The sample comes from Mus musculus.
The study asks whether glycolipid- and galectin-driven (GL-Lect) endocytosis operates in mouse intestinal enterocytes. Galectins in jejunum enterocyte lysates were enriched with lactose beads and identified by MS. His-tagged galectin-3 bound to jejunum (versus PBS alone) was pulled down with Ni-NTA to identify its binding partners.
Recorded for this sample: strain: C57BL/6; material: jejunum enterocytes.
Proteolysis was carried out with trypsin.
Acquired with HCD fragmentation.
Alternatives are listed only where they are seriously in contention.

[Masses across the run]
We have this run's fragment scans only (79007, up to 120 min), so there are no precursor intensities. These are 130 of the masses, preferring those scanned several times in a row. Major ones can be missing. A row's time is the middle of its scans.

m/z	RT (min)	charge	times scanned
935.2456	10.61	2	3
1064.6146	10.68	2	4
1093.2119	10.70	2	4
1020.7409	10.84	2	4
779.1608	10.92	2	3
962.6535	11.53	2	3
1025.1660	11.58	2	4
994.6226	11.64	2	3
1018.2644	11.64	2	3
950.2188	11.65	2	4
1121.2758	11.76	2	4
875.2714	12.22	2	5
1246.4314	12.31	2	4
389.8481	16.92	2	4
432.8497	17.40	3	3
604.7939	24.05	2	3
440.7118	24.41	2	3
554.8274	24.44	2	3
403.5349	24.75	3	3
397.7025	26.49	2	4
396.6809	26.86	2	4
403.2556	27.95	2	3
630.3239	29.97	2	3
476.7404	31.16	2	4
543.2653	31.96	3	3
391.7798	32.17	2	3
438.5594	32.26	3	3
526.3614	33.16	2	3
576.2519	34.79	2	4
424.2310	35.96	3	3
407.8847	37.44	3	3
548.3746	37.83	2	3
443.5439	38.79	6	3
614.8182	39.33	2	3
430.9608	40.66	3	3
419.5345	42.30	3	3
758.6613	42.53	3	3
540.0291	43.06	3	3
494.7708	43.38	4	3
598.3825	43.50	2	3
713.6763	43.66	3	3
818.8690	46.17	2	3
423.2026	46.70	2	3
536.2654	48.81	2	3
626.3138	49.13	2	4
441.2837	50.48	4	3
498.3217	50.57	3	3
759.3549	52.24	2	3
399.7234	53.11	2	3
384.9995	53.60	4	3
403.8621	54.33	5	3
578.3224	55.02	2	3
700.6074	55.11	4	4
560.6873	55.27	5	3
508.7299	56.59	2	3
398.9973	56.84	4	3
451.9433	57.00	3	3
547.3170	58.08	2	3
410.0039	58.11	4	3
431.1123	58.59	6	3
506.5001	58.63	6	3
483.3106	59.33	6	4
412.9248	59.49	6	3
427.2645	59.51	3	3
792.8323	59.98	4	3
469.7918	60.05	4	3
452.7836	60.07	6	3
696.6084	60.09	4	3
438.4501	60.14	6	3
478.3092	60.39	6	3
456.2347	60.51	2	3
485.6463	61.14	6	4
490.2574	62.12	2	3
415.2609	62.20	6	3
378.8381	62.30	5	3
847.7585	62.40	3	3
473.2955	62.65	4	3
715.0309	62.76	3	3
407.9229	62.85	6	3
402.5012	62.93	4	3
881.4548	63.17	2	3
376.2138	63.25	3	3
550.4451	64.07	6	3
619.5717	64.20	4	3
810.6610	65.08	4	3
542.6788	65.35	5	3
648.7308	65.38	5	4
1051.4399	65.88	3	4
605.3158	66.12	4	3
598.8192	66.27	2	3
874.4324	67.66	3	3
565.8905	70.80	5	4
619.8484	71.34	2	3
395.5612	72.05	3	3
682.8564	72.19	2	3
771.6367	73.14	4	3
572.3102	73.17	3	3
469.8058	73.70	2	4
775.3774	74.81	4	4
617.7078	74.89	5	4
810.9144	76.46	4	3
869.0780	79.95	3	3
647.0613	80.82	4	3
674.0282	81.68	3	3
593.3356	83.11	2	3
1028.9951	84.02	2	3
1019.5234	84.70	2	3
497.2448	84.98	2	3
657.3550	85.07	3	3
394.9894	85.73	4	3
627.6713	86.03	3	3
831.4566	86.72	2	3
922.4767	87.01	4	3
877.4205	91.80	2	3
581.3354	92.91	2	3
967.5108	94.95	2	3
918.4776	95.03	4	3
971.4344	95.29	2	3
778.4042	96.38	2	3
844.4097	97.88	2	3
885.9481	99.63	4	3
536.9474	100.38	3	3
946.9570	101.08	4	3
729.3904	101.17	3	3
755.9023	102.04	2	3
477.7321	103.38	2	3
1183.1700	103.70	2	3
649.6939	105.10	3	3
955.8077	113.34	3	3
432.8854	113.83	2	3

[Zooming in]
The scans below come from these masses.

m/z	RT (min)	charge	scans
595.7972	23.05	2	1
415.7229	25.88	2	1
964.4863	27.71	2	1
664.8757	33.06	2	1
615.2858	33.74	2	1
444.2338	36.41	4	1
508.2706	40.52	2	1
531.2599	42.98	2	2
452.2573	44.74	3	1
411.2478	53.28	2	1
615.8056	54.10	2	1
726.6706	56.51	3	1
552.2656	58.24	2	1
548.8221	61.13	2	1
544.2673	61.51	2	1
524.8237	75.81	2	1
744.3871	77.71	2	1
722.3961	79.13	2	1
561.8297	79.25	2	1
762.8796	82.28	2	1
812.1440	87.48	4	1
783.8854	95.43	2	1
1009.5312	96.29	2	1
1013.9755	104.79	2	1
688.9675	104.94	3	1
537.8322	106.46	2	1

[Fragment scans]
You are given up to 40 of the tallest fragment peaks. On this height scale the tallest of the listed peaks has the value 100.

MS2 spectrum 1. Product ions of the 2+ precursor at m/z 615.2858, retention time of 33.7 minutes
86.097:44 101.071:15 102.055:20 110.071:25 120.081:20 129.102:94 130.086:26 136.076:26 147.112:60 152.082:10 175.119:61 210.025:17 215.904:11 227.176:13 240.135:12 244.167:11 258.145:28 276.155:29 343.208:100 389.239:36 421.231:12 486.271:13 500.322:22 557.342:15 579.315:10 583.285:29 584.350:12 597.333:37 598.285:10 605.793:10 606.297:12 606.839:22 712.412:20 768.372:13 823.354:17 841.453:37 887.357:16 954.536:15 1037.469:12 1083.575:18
Matched peaks:
ion	m/z
y(1)	175.119
y(3)	343.208
y(6)	768.372
b(7)	887.357
y(9)-CH4SO	1037.469
prec-CH4SO²⁺	583.285
imm(F)	120.081
imm(Y)	136.076
Hits:
1. KAM(+15.99)DFYDPAR: 90%

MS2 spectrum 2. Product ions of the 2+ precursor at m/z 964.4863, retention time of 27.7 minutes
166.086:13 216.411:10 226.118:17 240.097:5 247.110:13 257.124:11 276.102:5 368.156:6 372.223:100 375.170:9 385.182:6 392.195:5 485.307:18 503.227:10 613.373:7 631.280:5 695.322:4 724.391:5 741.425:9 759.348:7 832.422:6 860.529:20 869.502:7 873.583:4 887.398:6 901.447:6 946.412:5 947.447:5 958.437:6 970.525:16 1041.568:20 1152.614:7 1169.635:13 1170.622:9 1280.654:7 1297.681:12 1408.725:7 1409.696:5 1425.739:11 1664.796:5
Matched peaks:
ion	m/z
y(3)	372.223
y(4)	485.307
y(5)	613.373
y(6)	741.425
y(8)	970.525
y(9)	1041.568
y(10)	1169.635
y(11)	1297.681
y(12)	1425.739
b(2)	247.110
b(3)	375.170
b(4)	503.227
b(5)	631.280
b(6)	759.348
b(7)	887.398
b(8)	958.437
y(6)-NH3	724.391
y(11)-NH3	1280.654
y(12)-NH3	1408.725
y(14)-H2O²⁺	832.422
int(PQ)	226.118
int(QQ)	257.124
int(M(+15.99)Q)	276.102
int(QQQ)	385.182
Hits:
1. VM(+15.99)QQQQQATQQQLPQK: 99%

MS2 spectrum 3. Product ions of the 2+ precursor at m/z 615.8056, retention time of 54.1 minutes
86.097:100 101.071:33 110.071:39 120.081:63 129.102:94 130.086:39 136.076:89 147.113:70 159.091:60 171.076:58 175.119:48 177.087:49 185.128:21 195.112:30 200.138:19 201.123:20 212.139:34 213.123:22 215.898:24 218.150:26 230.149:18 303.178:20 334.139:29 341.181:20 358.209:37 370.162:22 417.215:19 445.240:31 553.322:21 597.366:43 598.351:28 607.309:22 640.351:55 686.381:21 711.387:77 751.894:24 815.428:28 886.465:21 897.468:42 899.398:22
Matched peaks:
ion	m/z
y(1)	175.119
y(3)	303.178
y(5)	553.322
y(6)	640.351
y(7)	711.387
y(8)	897.468
b(2)	171.076
b(3)	334.139
int(LA)	185.128
imm(L/I)	86.097
imm(H)	110.071
imm(Y)	136.076
imm(W)	159.091
Hits:
1. (+26.02)-SGYWASHLAGR: 65%
2. something else: 35%

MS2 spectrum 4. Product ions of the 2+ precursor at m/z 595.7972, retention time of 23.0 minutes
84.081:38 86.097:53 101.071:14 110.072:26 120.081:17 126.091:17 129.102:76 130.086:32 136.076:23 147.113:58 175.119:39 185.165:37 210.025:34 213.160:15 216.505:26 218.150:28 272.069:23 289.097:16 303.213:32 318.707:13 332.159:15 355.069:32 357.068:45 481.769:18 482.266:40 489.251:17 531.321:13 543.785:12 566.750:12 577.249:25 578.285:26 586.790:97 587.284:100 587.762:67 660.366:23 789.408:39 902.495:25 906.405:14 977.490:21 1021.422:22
Matched peaks:
ion	m/z
y(1)	175.119
y(2)	303.213
y(4)	531.321
y(5)	660.366
y(6)	789.408
y(7)	902.495
b(2)	289.097
b(2)-NH3	272.069
a(1)	101.071
prec-H2O²⁺	586.790
prec-NH3²⁺	587.284
imm(K-NH3)	84.081
imm(L/I)	86.097
Hits:
1. QC(+57.02)IEEVEKR: 99%

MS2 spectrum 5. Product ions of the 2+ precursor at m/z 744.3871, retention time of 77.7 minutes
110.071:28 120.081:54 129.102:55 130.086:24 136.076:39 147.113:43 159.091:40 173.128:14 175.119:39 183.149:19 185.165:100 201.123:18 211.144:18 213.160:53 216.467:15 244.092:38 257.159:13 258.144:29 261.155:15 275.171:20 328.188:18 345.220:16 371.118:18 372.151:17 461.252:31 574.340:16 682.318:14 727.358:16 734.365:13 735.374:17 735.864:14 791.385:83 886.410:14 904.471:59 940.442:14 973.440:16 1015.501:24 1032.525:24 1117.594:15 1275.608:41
Matched peaks:
ion	m/z
y(1)	147.113
y(2)	275.171
y(3)	461.252
y(4)	574.340
y(5)	734.365
y(6)	791.385
y(7)	904.471
y(8)	1032.525
y(10)	1275.608
b(2)	213.160
b(3)	328.188
y(1)-H2O	129.102
y(1)-NH3	130.086
y(2)-H2O	257.159
y(2)-NH3	258.144
y(8)-NH3	1015.501
a(2)	185.165
prec-H2O²⁺	735.374
int(DQ)	244.092
int(DQQ)	372.151
imm(W)	159.091
Hits:
1. VLDQQLGC(+57.02)LWQK: 99%

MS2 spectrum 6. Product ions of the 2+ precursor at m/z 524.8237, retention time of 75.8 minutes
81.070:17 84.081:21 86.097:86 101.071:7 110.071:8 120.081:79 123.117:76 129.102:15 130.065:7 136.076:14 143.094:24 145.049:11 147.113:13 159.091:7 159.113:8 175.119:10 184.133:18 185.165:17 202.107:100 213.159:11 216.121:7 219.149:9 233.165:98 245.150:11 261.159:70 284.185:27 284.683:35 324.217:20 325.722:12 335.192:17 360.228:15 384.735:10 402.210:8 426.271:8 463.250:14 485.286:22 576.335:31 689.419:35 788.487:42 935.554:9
Matched peaks:
ion	m/z
y(1)	147.113
y(3)	335.192
y(4)	463.250
y(5)	576.335
y(6)	689.419
y(7)	788.487
y(8)	935.554
b(2)	261.159
b(3)	360.228
y(1)-H2O	129.102
a(2)	233.165
int(VL-CO)	185.165
int(VL)	213.159
imm(K-NH3)	84.081
imm(L/I)	86.097
imm(Q)	101.071
imm(F)	120.081
Hits:
1. LFVLLQTSK: 99%

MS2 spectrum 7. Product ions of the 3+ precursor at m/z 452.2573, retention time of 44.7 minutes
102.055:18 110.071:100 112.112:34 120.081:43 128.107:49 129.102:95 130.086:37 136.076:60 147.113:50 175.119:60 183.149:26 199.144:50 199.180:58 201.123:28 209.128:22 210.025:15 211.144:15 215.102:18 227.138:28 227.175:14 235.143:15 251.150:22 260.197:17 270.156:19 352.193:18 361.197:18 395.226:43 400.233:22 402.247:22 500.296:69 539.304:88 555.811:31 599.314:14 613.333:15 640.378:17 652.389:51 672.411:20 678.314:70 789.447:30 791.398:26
Matched peaks:
ion	m/z
y(1)	175.119
y(3)	402.247
y(4)	539.304
y(4)²⁺	270.156
y(5)	652.389
y(6)	789.447
y(6)²⁺	395.226
y(8)²⁺	500.296
b(2)	227.138
b(6)²⁺	352.193
y(9)-H2O²⁺	555.811
b(2)-H2O	209.128
a(1)	112.112
a(2)	199.144
int(PL-CO)	183.149
int(PL)	211.144
int(LH)	251.150
imm(E)	102.055
imm(H)	110.071
Hits:
1. (+26.02)-ISEPLHIHQVR: 85%
2. something else: 15%

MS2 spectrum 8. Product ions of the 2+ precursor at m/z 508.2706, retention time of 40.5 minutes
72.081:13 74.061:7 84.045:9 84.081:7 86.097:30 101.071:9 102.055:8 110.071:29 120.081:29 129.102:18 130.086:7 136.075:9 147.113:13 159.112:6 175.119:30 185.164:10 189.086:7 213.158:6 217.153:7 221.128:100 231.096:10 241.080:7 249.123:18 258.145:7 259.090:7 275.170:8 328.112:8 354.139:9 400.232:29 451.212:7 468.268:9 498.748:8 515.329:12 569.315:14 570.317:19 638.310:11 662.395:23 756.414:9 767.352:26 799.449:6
Matched peaks:
ion	m/z
y(1)	175.119
y(4)	515.329
y(5)	662.395
y(6)	799.449
y(6)²⁺	400.232
b(3)	354.139
a(2)	189.086
imm(E-H2O)	84.045
imm(L/I)	86.097
imm(E)	102.055
imm(H)	110.071
imm(F)	120.081
Hits:
1. SEHFINLR: 98%

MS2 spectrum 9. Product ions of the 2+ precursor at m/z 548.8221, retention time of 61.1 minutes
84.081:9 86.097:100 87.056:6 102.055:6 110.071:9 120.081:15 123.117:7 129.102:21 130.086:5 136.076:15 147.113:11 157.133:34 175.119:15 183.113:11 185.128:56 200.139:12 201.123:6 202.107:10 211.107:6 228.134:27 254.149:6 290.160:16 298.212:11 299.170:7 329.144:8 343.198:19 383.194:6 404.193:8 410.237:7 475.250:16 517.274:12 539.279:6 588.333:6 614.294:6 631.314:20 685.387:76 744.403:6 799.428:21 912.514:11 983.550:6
Matched peaks:
ion	m/z
y(1)	147.113
y(4)	475.250
y(5)	588.333
y(6)	685.387
y(6)²⁺	343.198
y(7)	799.428
y(8)	912.514
y(9)	983.550
b(2)	185.128
b(3)	298.212
y(1)-H2O	129.102
y(1)-NH3	130.086
a(2)	157.133
int(LN-CO)	200.139
int(LN)	228.134
int(ALN)	299.170
int(AQE)	329.144
int(PLAQ)	410.237
int(PLAQE)	539.279
imm(K-NH3)	84.081
imm(L/I)	86.097
imm(N)	87.056
imm(E)	102.055
Hits:
1. LALNPLAQEK: 99%

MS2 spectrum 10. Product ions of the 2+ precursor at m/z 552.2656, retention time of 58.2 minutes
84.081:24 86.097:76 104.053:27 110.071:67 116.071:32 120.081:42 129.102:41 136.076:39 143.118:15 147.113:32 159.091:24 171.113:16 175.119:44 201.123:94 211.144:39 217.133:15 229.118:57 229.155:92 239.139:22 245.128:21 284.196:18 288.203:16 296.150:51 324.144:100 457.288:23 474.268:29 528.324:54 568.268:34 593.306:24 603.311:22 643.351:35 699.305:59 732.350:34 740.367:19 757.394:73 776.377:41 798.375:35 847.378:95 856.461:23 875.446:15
Matched peaks:
ion	m/z
y(1)	175.119
y(4)	474.268
y(5)	603.311
y(6)	732.350
y(7)	847.378
b(2)-H2O	239.139
a(1)	116.071
a(2)	229.155
imm(L/I)	86.097
Hits:
1. (+42.01)-TLDEEALDR: 85%
2. something else: 15%

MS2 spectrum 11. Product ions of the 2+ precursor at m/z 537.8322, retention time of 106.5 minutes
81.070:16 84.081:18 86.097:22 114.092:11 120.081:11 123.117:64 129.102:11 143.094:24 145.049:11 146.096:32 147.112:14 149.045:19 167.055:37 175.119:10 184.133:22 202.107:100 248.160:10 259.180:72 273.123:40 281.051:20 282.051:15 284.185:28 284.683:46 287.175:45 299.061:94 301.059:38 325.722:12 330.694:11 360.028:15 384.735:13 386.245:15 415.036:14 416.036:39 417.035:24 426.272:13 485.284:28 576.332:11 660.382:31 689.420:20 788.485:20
Relative to scan 6, this peptide measures about 26.02 Da heavier. Shared peaks include scan 6's y(1), y(5), y(6) and y(7). Moved by the same mass: scan 6's b(2) to 287.175, b(3) to 386.245.
Matched peaks:
ion	m/z
y(1)	147.112
y(5)	576.332
y(6)	689.420
y(7)	788.485
b(2)	287.175
b(3)	386.245
y(1)-H2O	129.102
a(2)	259.180
imm(K-NH3)	84.081
imm(L/I)	86.097
imm(F)	120.081
Hits:
1. (+26.02)-LFVLLQTSK: 60%
2. something else: 40%

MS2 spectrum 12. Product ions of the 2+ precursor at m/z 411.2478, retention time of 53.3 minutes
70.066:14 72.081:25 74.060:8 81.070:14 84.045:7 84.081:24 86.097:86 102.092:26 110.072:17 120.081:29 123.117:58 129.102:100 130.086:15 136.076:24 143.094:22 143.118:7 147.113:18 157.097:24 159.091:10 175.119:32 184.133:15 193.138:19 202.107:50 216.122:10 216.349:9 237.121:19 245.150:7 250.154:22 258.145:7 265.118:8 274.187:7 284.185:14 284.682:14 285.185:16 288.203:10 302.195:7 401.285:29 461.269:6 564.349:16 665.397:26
Matched peaks:
ion	m/z
y(1)	175.119
y(2)	288.203
y(3)	401.285
y(4)	564.349
y(5)	665.397
b(2)	157.097
b(3)	258.145
a(2)	129.102
int(TY-CO)	237.121
int(TY)	265.118
imm(V)	72.081
imm(T)	74.060
imm(L/I)	86.097
imm(Y)	136.076
Hits:
1. GVTYLLR: 95%

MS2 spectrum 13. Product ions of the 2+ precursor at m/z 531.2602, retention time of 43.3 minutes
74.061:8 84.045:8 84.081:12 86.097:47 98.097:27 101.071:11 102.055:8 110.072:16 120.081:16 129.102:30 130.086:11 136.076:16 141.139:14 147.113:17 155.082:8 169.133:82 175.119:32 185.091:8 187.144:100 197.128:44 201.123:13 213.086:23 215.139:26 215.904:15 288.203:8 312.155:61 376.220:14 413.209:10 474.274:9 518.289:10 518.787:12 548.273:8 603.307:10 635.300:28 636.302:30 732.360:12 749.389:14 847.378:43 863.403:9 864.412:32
Relative to scan 10, this peptide measures about 42.01 Da lighter. The peaks in common include that scan's y(1), y(4), y(5), y(6) and y(7).
Matched peaks:
ion	m/z
y(1)	175.119
y(4)	474.274
y(5)	603.307
y(6)	732.360
y(7)	847.378
b(2)	215.139
b(2)-H2O	197.128
b(3)-H2O	312.155
a(1)	74.061
a(2)	187.144
imm(E-H2O)	84.045
imm(L/I)	86.097
imm(E)	102.055
Hits:
1. TLDEEALDR: 99%

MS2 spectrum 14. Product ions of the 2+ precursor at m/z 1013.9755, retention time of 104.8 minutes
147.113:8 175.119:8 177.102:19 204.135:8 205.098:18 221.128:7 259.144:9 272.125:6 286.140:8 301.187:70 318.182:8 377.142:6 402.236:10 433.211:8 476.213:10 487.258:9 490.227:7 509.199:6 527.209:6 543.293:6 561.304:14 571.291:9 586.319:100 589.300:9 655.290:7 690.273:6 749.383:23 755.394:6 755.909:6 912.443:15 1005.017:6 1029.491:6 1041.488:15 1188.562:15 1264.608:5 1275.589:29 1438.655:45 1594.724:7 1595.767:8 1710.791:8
Matched peaks:
ion	m/z
y(1)	147.113
y(2)	204.135
y(3)	301.187
y(4)	402.236
y(6)	586.319
y(7)	749.383
y(8)	912.443
y(9)	1041.488
y(10)	1188.562
y(11)	1275.589
y(12)	1438.655
b(2)	205.098
b(3)	318.182
b(4)	433.211
b(5)	490.227
b(6)	589.300
b(6)-H2O	571.291
a(2)	177.102
a(6)	561.304
int(DGV)	272.125
int(LDG)	286.140
Hits:
1. GFLDGVYSFEYYPSTPGK: 99%

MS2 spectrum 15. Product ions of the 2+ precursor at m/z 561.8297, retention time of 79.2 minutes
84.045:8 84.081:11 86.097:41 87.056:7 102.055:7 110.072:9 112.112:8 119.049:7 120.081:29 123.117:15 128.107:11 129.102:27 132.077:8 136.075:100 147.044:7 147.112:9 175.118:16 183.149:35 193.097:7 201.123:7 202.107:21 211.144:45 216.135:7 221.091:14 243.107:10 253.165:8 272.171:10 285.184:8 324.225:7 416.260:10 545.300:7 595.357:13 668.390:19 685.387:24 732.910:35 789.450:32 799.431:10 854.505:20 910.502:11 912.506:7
Matched peaks:
ion	m/z
y(1)	147.112
y(6)	685.387
y(7)	799.431
y(8)	912.506
b(2)	211.144
b(3)	324.225
y(1)-H2O	129.102
a(1)	112.112
a(2)	183.149
imm(E-H2O)	84.045
imm(K-NH3)	84.081
imm(L/I)	86.097
imm(N)	87.056
imm(E)	102.055
Hits:
1. (+26.02)-LALNPLAQEK: 35%
2. something else: 65%

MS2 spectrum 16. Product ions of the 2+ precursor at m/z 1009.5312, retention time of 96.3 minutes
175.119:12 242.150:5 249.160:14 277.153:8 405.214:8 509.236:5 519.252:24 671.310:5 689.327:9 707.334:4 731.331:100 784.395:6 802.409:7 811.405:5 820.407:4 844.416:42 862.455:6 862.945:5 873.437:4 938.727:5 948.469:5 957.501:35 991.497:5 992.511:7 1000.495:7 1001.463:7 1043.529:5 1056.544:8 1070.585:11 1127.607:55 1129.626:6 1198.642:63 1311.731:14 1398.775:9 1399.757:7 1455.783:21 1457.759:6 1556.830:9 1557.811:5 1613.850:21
Matched peaks:
ion	m/z
y(1)	175.119
y(4)	519.252
y(6)	731.331
y(7)	844.416
y(8)	957.501
y(9)	1070.585
y(10)	1127.607
y(11)	1198.642
y(12)	1311.731
y(13)	1398.775
y(14)	1455.783
y(15)	1556.830
y(16)	1613.850
b(2)	277.153
b(3)	405.214
b(7)	707.334
b(10)	948.469
y(17)-H2O²⁺	862.455
y(17)-NH3²⁺	862.945
b(7)-H2O	689.327
b(8)-H2O	802.409
b(9)-H2O	873.437
a(2)	249.160
int(LQ)	242.150
Hits:
1. YLQGTGSIAGLLLPDSQER: 99%

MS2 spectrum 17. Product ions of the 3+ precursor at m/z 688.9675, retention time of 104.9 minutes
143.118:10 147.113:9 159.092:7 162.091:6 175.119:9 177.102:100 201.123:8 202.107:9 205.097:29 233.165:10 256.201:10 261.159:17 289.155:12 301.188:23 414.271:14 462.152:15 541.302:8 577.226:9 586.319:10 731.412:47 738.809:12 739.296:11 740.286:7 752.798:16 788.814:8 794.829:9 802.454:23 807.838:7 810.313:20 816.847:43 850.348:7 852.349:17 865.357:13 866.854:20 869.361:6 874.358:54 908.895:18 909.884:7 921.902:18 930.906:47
Matched peaks:
ion	m/z
y(1)	147.113
y(3)	301.188
y(6)	586.319
y(12)²⁺	738.809
y(14)²⁺	816.847
y(15)²⁺	874.358
y(16)²⁺	930.906
b(2)	205.097
y(14)-H2O²⁺	807.838
y(15)-H2O²⁺	865.357
y(16)-H2O²⁺	921.902
a(2)	177.102
int(FL-CO)	233.165
int(FL)	261.159
Hits:
1. GFLDGVYSFEYYPSTPGK plus a calcium ion in place of two protons (+37.947 Da), site not determined: 40%
2. something else: 60%

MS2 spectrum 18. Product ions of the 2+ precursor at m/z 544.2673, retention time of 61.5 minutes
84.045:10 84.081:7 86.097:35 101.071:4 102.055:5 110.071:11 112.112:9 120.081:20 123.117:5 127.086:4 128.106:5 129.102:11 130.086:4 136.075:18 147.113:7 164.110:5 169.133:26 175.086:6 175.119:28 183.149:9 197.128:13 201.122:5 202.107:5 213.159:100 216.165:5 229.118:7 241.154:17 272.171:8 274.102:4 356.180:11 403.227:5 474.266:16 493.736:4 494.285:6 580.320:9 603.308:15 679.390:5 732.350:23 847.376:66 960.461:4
Against scan 13, this peptide measures about 26.01 Da heavier. Recurring here: scan 13's y(1), y(4), y(5), y(6) and y(7). Moved by the same mass: that scan's b(2) to 241.154.
Matched peaks:
ion	m/z
y(1)	175.119
y(3)	403.227
y(4)	474.266
y(5)	603.308
y(6)	732.350
y(7)	847.376
y(8)	960.461
b(2)	241.154
b(3)	356.180
a(2)	213.159
int(LD-CO)	201.122
int(LD)	229.118
imm(E-H2O)	84.045
imm(L/I)	86.097
imm(E)	102.055
Hits:
1. (+26.02)-TLDEEALDR: 75%
2. something else: 25%

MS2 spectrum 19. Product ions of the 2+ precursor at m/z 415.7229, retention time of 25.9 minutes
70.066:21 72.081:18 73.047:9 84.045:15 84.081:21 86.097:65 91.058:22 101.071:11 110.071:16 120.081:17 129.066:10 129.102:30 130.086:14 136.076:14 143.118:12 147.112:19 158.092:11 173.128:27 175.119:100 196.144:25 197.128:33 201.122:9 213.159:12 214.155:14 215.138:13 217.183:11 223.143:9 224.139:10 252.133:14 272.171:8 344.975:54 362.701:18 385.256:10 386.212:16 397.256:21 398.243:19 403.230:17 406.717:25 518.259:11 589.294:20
Matched peaks:
ion	m/z
y(1)	175.119
y(3)	403.230
y(4)	518.259
y(5)	589.294
y(1)-NH3	158.092
b(2)-H2O	224.139
a(1)	101.071
a(2)	214.155
prec-H2O²⁺	406.717
imm(V)	72.081
imm(E-H2O)	84.045
imm(L/I)	86.097
Hits:
1. QIADVER: 98%

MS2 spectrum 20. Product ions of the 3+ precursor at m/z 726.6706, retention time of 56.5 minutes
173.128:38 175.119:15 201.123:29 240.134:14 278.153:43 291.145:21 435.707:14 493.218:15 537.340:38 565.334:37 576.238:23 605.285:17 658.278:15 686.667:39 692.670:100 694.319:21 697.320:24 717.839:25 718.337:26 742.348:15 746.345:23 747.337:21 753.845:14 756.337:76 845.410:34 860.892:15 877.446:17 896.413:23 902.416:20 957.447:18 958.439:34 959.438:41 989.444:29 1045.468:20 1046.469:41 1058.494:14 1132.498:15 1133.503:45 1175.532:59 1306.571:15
Matched peaks:
ion	m/z
y(10)	1058.494
y(14)²⁺	753.845
y(16)²⁺	860.892
y(17)²⁺	896.413
y(19)²⁺	989.444
b(2)	201.123
y(19)-CH4SO²⁺	957.447
b(3)-H2O	240.134
a(2)	173.128
Hits:
1. VTGEADVEFATHEDAVAAM(+15.99)AK: 30%
2. VTGEADVEFATHEDAVAAMSK: 10%
3. something else: 60%

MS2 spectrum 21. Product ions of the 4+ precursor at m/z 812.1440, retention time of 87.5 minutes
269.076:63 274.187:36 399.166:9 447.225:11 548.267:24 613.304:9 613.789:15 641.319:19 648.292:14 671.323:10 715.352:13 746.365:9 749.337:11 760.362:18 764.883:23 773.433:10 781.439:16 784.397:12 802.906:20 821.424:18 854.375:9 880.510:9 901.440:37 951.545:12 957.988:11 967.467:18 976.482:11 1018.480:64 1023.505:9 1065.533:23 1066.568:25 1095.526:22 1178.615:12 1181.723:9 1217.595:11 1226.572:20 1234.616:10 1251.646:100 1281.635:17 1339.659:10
Matched peaks:
ion	m/z
y(2)	274.187
y(6)	648.292
y(7)	749.337
y(10)	1018.480
y(20)³⁺	760.362
b(7)	854.375
b(8)	967.467
b(9)	1095.526
b(9)²⁺	548.267
b(10)	1226.572
b(10)²⁺	613.789
b(11)	1339.659
Hits:
1. DVM(+15.99)QNHLLQMLC(+57.02)LVAM(+57.02)EKPATTGSDDVR: 25%
2. DVM(+15.99)QNHLLQMLC(+57.02)LVAME(+57.02)KPATTGSDDVR: 10%
3. something else: 65%

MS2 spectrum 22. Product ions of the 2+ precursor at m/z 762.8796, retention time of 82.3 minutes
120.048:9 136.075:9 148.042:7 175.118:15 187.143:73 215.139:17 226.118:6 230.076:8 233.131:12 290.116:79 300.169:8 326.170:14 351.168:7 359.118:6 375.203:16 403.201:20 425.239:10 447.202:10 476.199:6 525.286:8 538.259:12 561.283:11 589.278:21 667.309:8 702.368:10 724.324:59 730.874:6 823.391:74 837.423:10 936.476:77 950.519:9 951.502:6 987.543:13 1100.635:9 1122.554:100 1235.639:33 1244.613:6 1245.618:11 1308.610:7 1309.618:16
Matched peaks:
ion	m/z
y(1)	175.118
y(4)	538.259
y(5)	667.309
y(6)	724.324
y(7)	823.391
y(8)	936.476
y(9)	1122.554
y(10)	1235.639
b(3)	290.116
b(4)	403.201
b(5)	589.278
b(6)	702.368
b(3)-CH4SO	226.118
a(4)	375.203
a(5)	561.283
prec-CH4SO²⁺	730.874
int(IW)	300.169
int(M(+15.99)IW)	447.202
imm(Y)	136.075
Hits:
1. AAM(+15.99)IWIVGEYAER: 99%
Probable second peptide in the scan: DPIVIGVTVEAGQVK (2+, m/z 762.94): b(3) 326.170, b(4) 425.239, y(10) 987.543, y(11) 1100.635

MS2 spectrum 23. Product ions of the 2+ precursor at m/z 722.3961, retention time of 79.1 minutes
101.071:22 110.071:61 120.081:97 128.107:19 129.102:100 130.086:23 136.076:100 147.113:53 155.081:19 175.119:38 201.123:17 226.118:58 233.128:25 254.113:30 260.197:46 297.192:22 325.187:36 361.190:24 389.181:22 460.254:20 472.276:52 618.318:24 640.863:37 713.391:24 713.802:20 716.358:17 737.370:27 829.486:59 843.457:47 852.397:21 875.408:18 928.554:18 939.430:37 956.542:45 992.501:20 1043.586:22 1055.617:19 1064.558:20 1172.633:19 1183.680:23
Matched peaks:
ion	m/z
y(1)	147.113
y(2)	260.197
y(4)	472.276
y(8)	843.457
y(9)	956.542
y(10)	1055.617
y(13)²⁺	640.863
b(4)	389.181
y(1)-H2O	129.102
y(1)-NH3	130.086
a(2)	233.128
prec-H2O²⁺	713.391
int(PGA)	226.118
int(NLP)	325.187
imm(Y)	136.076
Hits:
1. YPGAVLSGNLPDLK: 99%

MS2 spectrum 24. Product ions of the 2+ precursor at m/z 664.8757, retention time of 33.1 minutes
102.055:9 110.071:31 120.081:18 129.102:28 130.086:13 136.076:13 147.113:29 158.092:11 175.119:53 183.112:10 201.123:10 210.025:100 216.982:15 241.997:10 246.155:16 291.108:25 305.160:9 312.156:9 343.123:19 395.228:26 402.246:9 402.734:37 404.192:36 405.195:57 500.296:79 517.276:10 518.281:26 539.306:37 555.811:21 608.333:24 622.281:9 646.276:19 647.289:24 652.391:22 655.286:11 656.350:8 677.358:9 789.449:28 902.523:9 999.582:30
Compared with scan 7, the neutral mass is about 26.01 Da lighter. The peaks in common include scan 7's y(1), y(3), y(4), y(5), y(6), y(6)²⁺ and y(8)²⁺. Moved by the same mass: scan 7's b(2) to 201.123.
Matched peaks:
ion	m/z
y(1)	175.119
y(3)	402.246
y(4)	539.306
y(5)	652.391
y(6)	789.449
y(6)²⁺	395.228
y(7)	902.523
y(8)	999.582
y(8)²⁺	500.296
y(10)²⁺	608.333
b(2)	201.123
b(6)	677.358
y(1)-NH3	158.092
y(9)-H2O²⁺	555.811
b(2)-H2O	183.112
b(3)-H2O	312.156
imm(E)	102.055
imm(H)	110.071
Hits:
1. ISEPLHIHQVR: 99%

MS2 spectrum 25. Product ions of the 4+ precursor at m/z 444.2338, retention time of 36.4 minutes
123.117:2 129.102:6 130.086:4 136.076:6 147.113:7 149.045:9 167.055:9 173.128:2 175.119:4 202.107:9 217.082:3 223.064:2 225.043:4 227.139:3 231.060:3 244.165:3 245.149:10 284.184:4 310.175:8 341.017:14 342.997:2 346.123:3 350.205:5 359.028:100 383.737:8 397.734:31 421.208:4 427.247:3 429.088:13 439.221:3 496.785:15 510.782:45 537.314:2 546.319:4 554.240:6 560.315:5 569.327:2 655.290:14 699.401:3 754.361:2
Matched peaks:
ion	m/z
y(1)	147.113
y(2)	310.175
y(3)	439.221
y(4)	554.240
y(5)	655.290
y(6)	754.361
b(7)²⁺	397.734
b(9)²⁺	510.782
b(10)²⁺	560.315
y(1)-H2O	129.102
y(1)-NH3	130.086
y(3)-H2O	421.208
int(TDE)	346.123
imm(Y)	136.076
Hits:
1. RSPSRPLPEVTDEYK: 99%

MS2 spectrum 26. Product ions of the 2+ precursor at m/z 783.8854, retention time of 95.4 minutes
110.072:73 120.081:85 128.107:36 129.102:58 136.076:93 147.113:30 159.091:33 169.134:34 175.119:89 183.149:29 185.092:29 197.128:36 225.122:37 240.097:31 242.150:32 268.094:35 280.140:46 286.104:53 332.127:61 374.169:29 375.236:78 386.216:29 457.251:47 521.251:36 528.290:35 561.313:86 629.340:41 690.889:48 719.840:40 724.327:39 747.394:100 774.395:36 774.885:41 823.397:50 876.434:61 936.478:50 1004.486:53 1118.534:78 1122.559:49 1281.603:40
Against scan 22, the neutral mass is about 42.01 Da heavier. The peaks in common include that scan's y(1), y(6), y(7), y(8) and y(9). Shifted by that mass: scan 22's b(3) to 332.127.
Matched peaks:
ion	m/z
y(1)	175.119
y(6)	724.327
y(7)	823.397
y(8)	936.478
y(9)	1122.559
b(2)	185.092
b(3)	332.127
prec-H2O²⁺	774.885
imm(Y)	136.076
imm(W)	159.091
Hits:
1. (+42.01)-AAM(+15.99)IWIVGEYAER: 80%
2. something else: 20%

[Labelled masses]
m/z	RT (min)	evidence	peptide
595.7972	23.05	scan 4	QC(+57.02)IEEVEKR
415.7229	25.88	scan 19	QIADVER
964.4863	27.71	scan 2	VM(+15.99)QQQQQATQQQLPQK
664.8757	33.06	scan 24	ISEPLHIHQVR
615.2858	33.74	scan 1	KAM(+15.99)DFYDPAR
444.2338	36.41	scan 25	RSPSRPLPEVTDEYK
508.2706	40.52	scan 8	SEHFINLR
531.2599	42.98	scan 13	TLDEEALDR
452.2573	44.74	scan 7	(+26.02)-ISEPLHIHQVR
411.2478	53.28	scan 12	GVTYLLR
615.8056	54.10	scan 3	(+26.02)-SGYWASHLAGR (uncertain)
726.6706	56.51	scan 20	VTGEADVEFATHEDAVAAM(+15.99)AK (only a guess)
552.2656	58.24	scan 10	(+42.01)-TLDEEALDR
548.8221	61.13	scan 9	LALNPLAQEK
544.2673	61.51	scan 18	(+26.02)-TLDEEALDR (uncertain)
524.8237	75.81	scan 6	LFVLLQTSK
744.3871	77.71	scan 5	VLDQQLGC(+57.02)LWQK
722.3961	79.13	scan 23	YPGAVLSGNLPDLK
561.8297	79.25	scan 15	(+26.02)-LALNPLAQEK (only a guess)
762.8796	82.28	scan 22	AAM(+15.99)IWIVGEYAER
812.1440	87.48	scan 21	DVM(+15.99)QNHLLQMLC(+57.02)LVAM(+57.02)EKPATTGSDDVR (only a guess)
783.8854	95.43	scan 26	(+42.01)-AAM(+15.99)IWIVGEYAER (uncertain)
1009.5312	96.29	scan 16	YLQGTGSIAGLLLPDSQER
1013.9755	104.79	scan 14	GFLDGVYSFEYYPSTPGK
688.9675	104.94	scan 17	GFLDGVYSFEYYPSTPGK and a calcium ion in place of two protons (+37.947 Da), position not fixed by the fragments (only a guess)
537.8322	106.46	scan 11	(+26.02)-LFVLLQTSK (uncertain)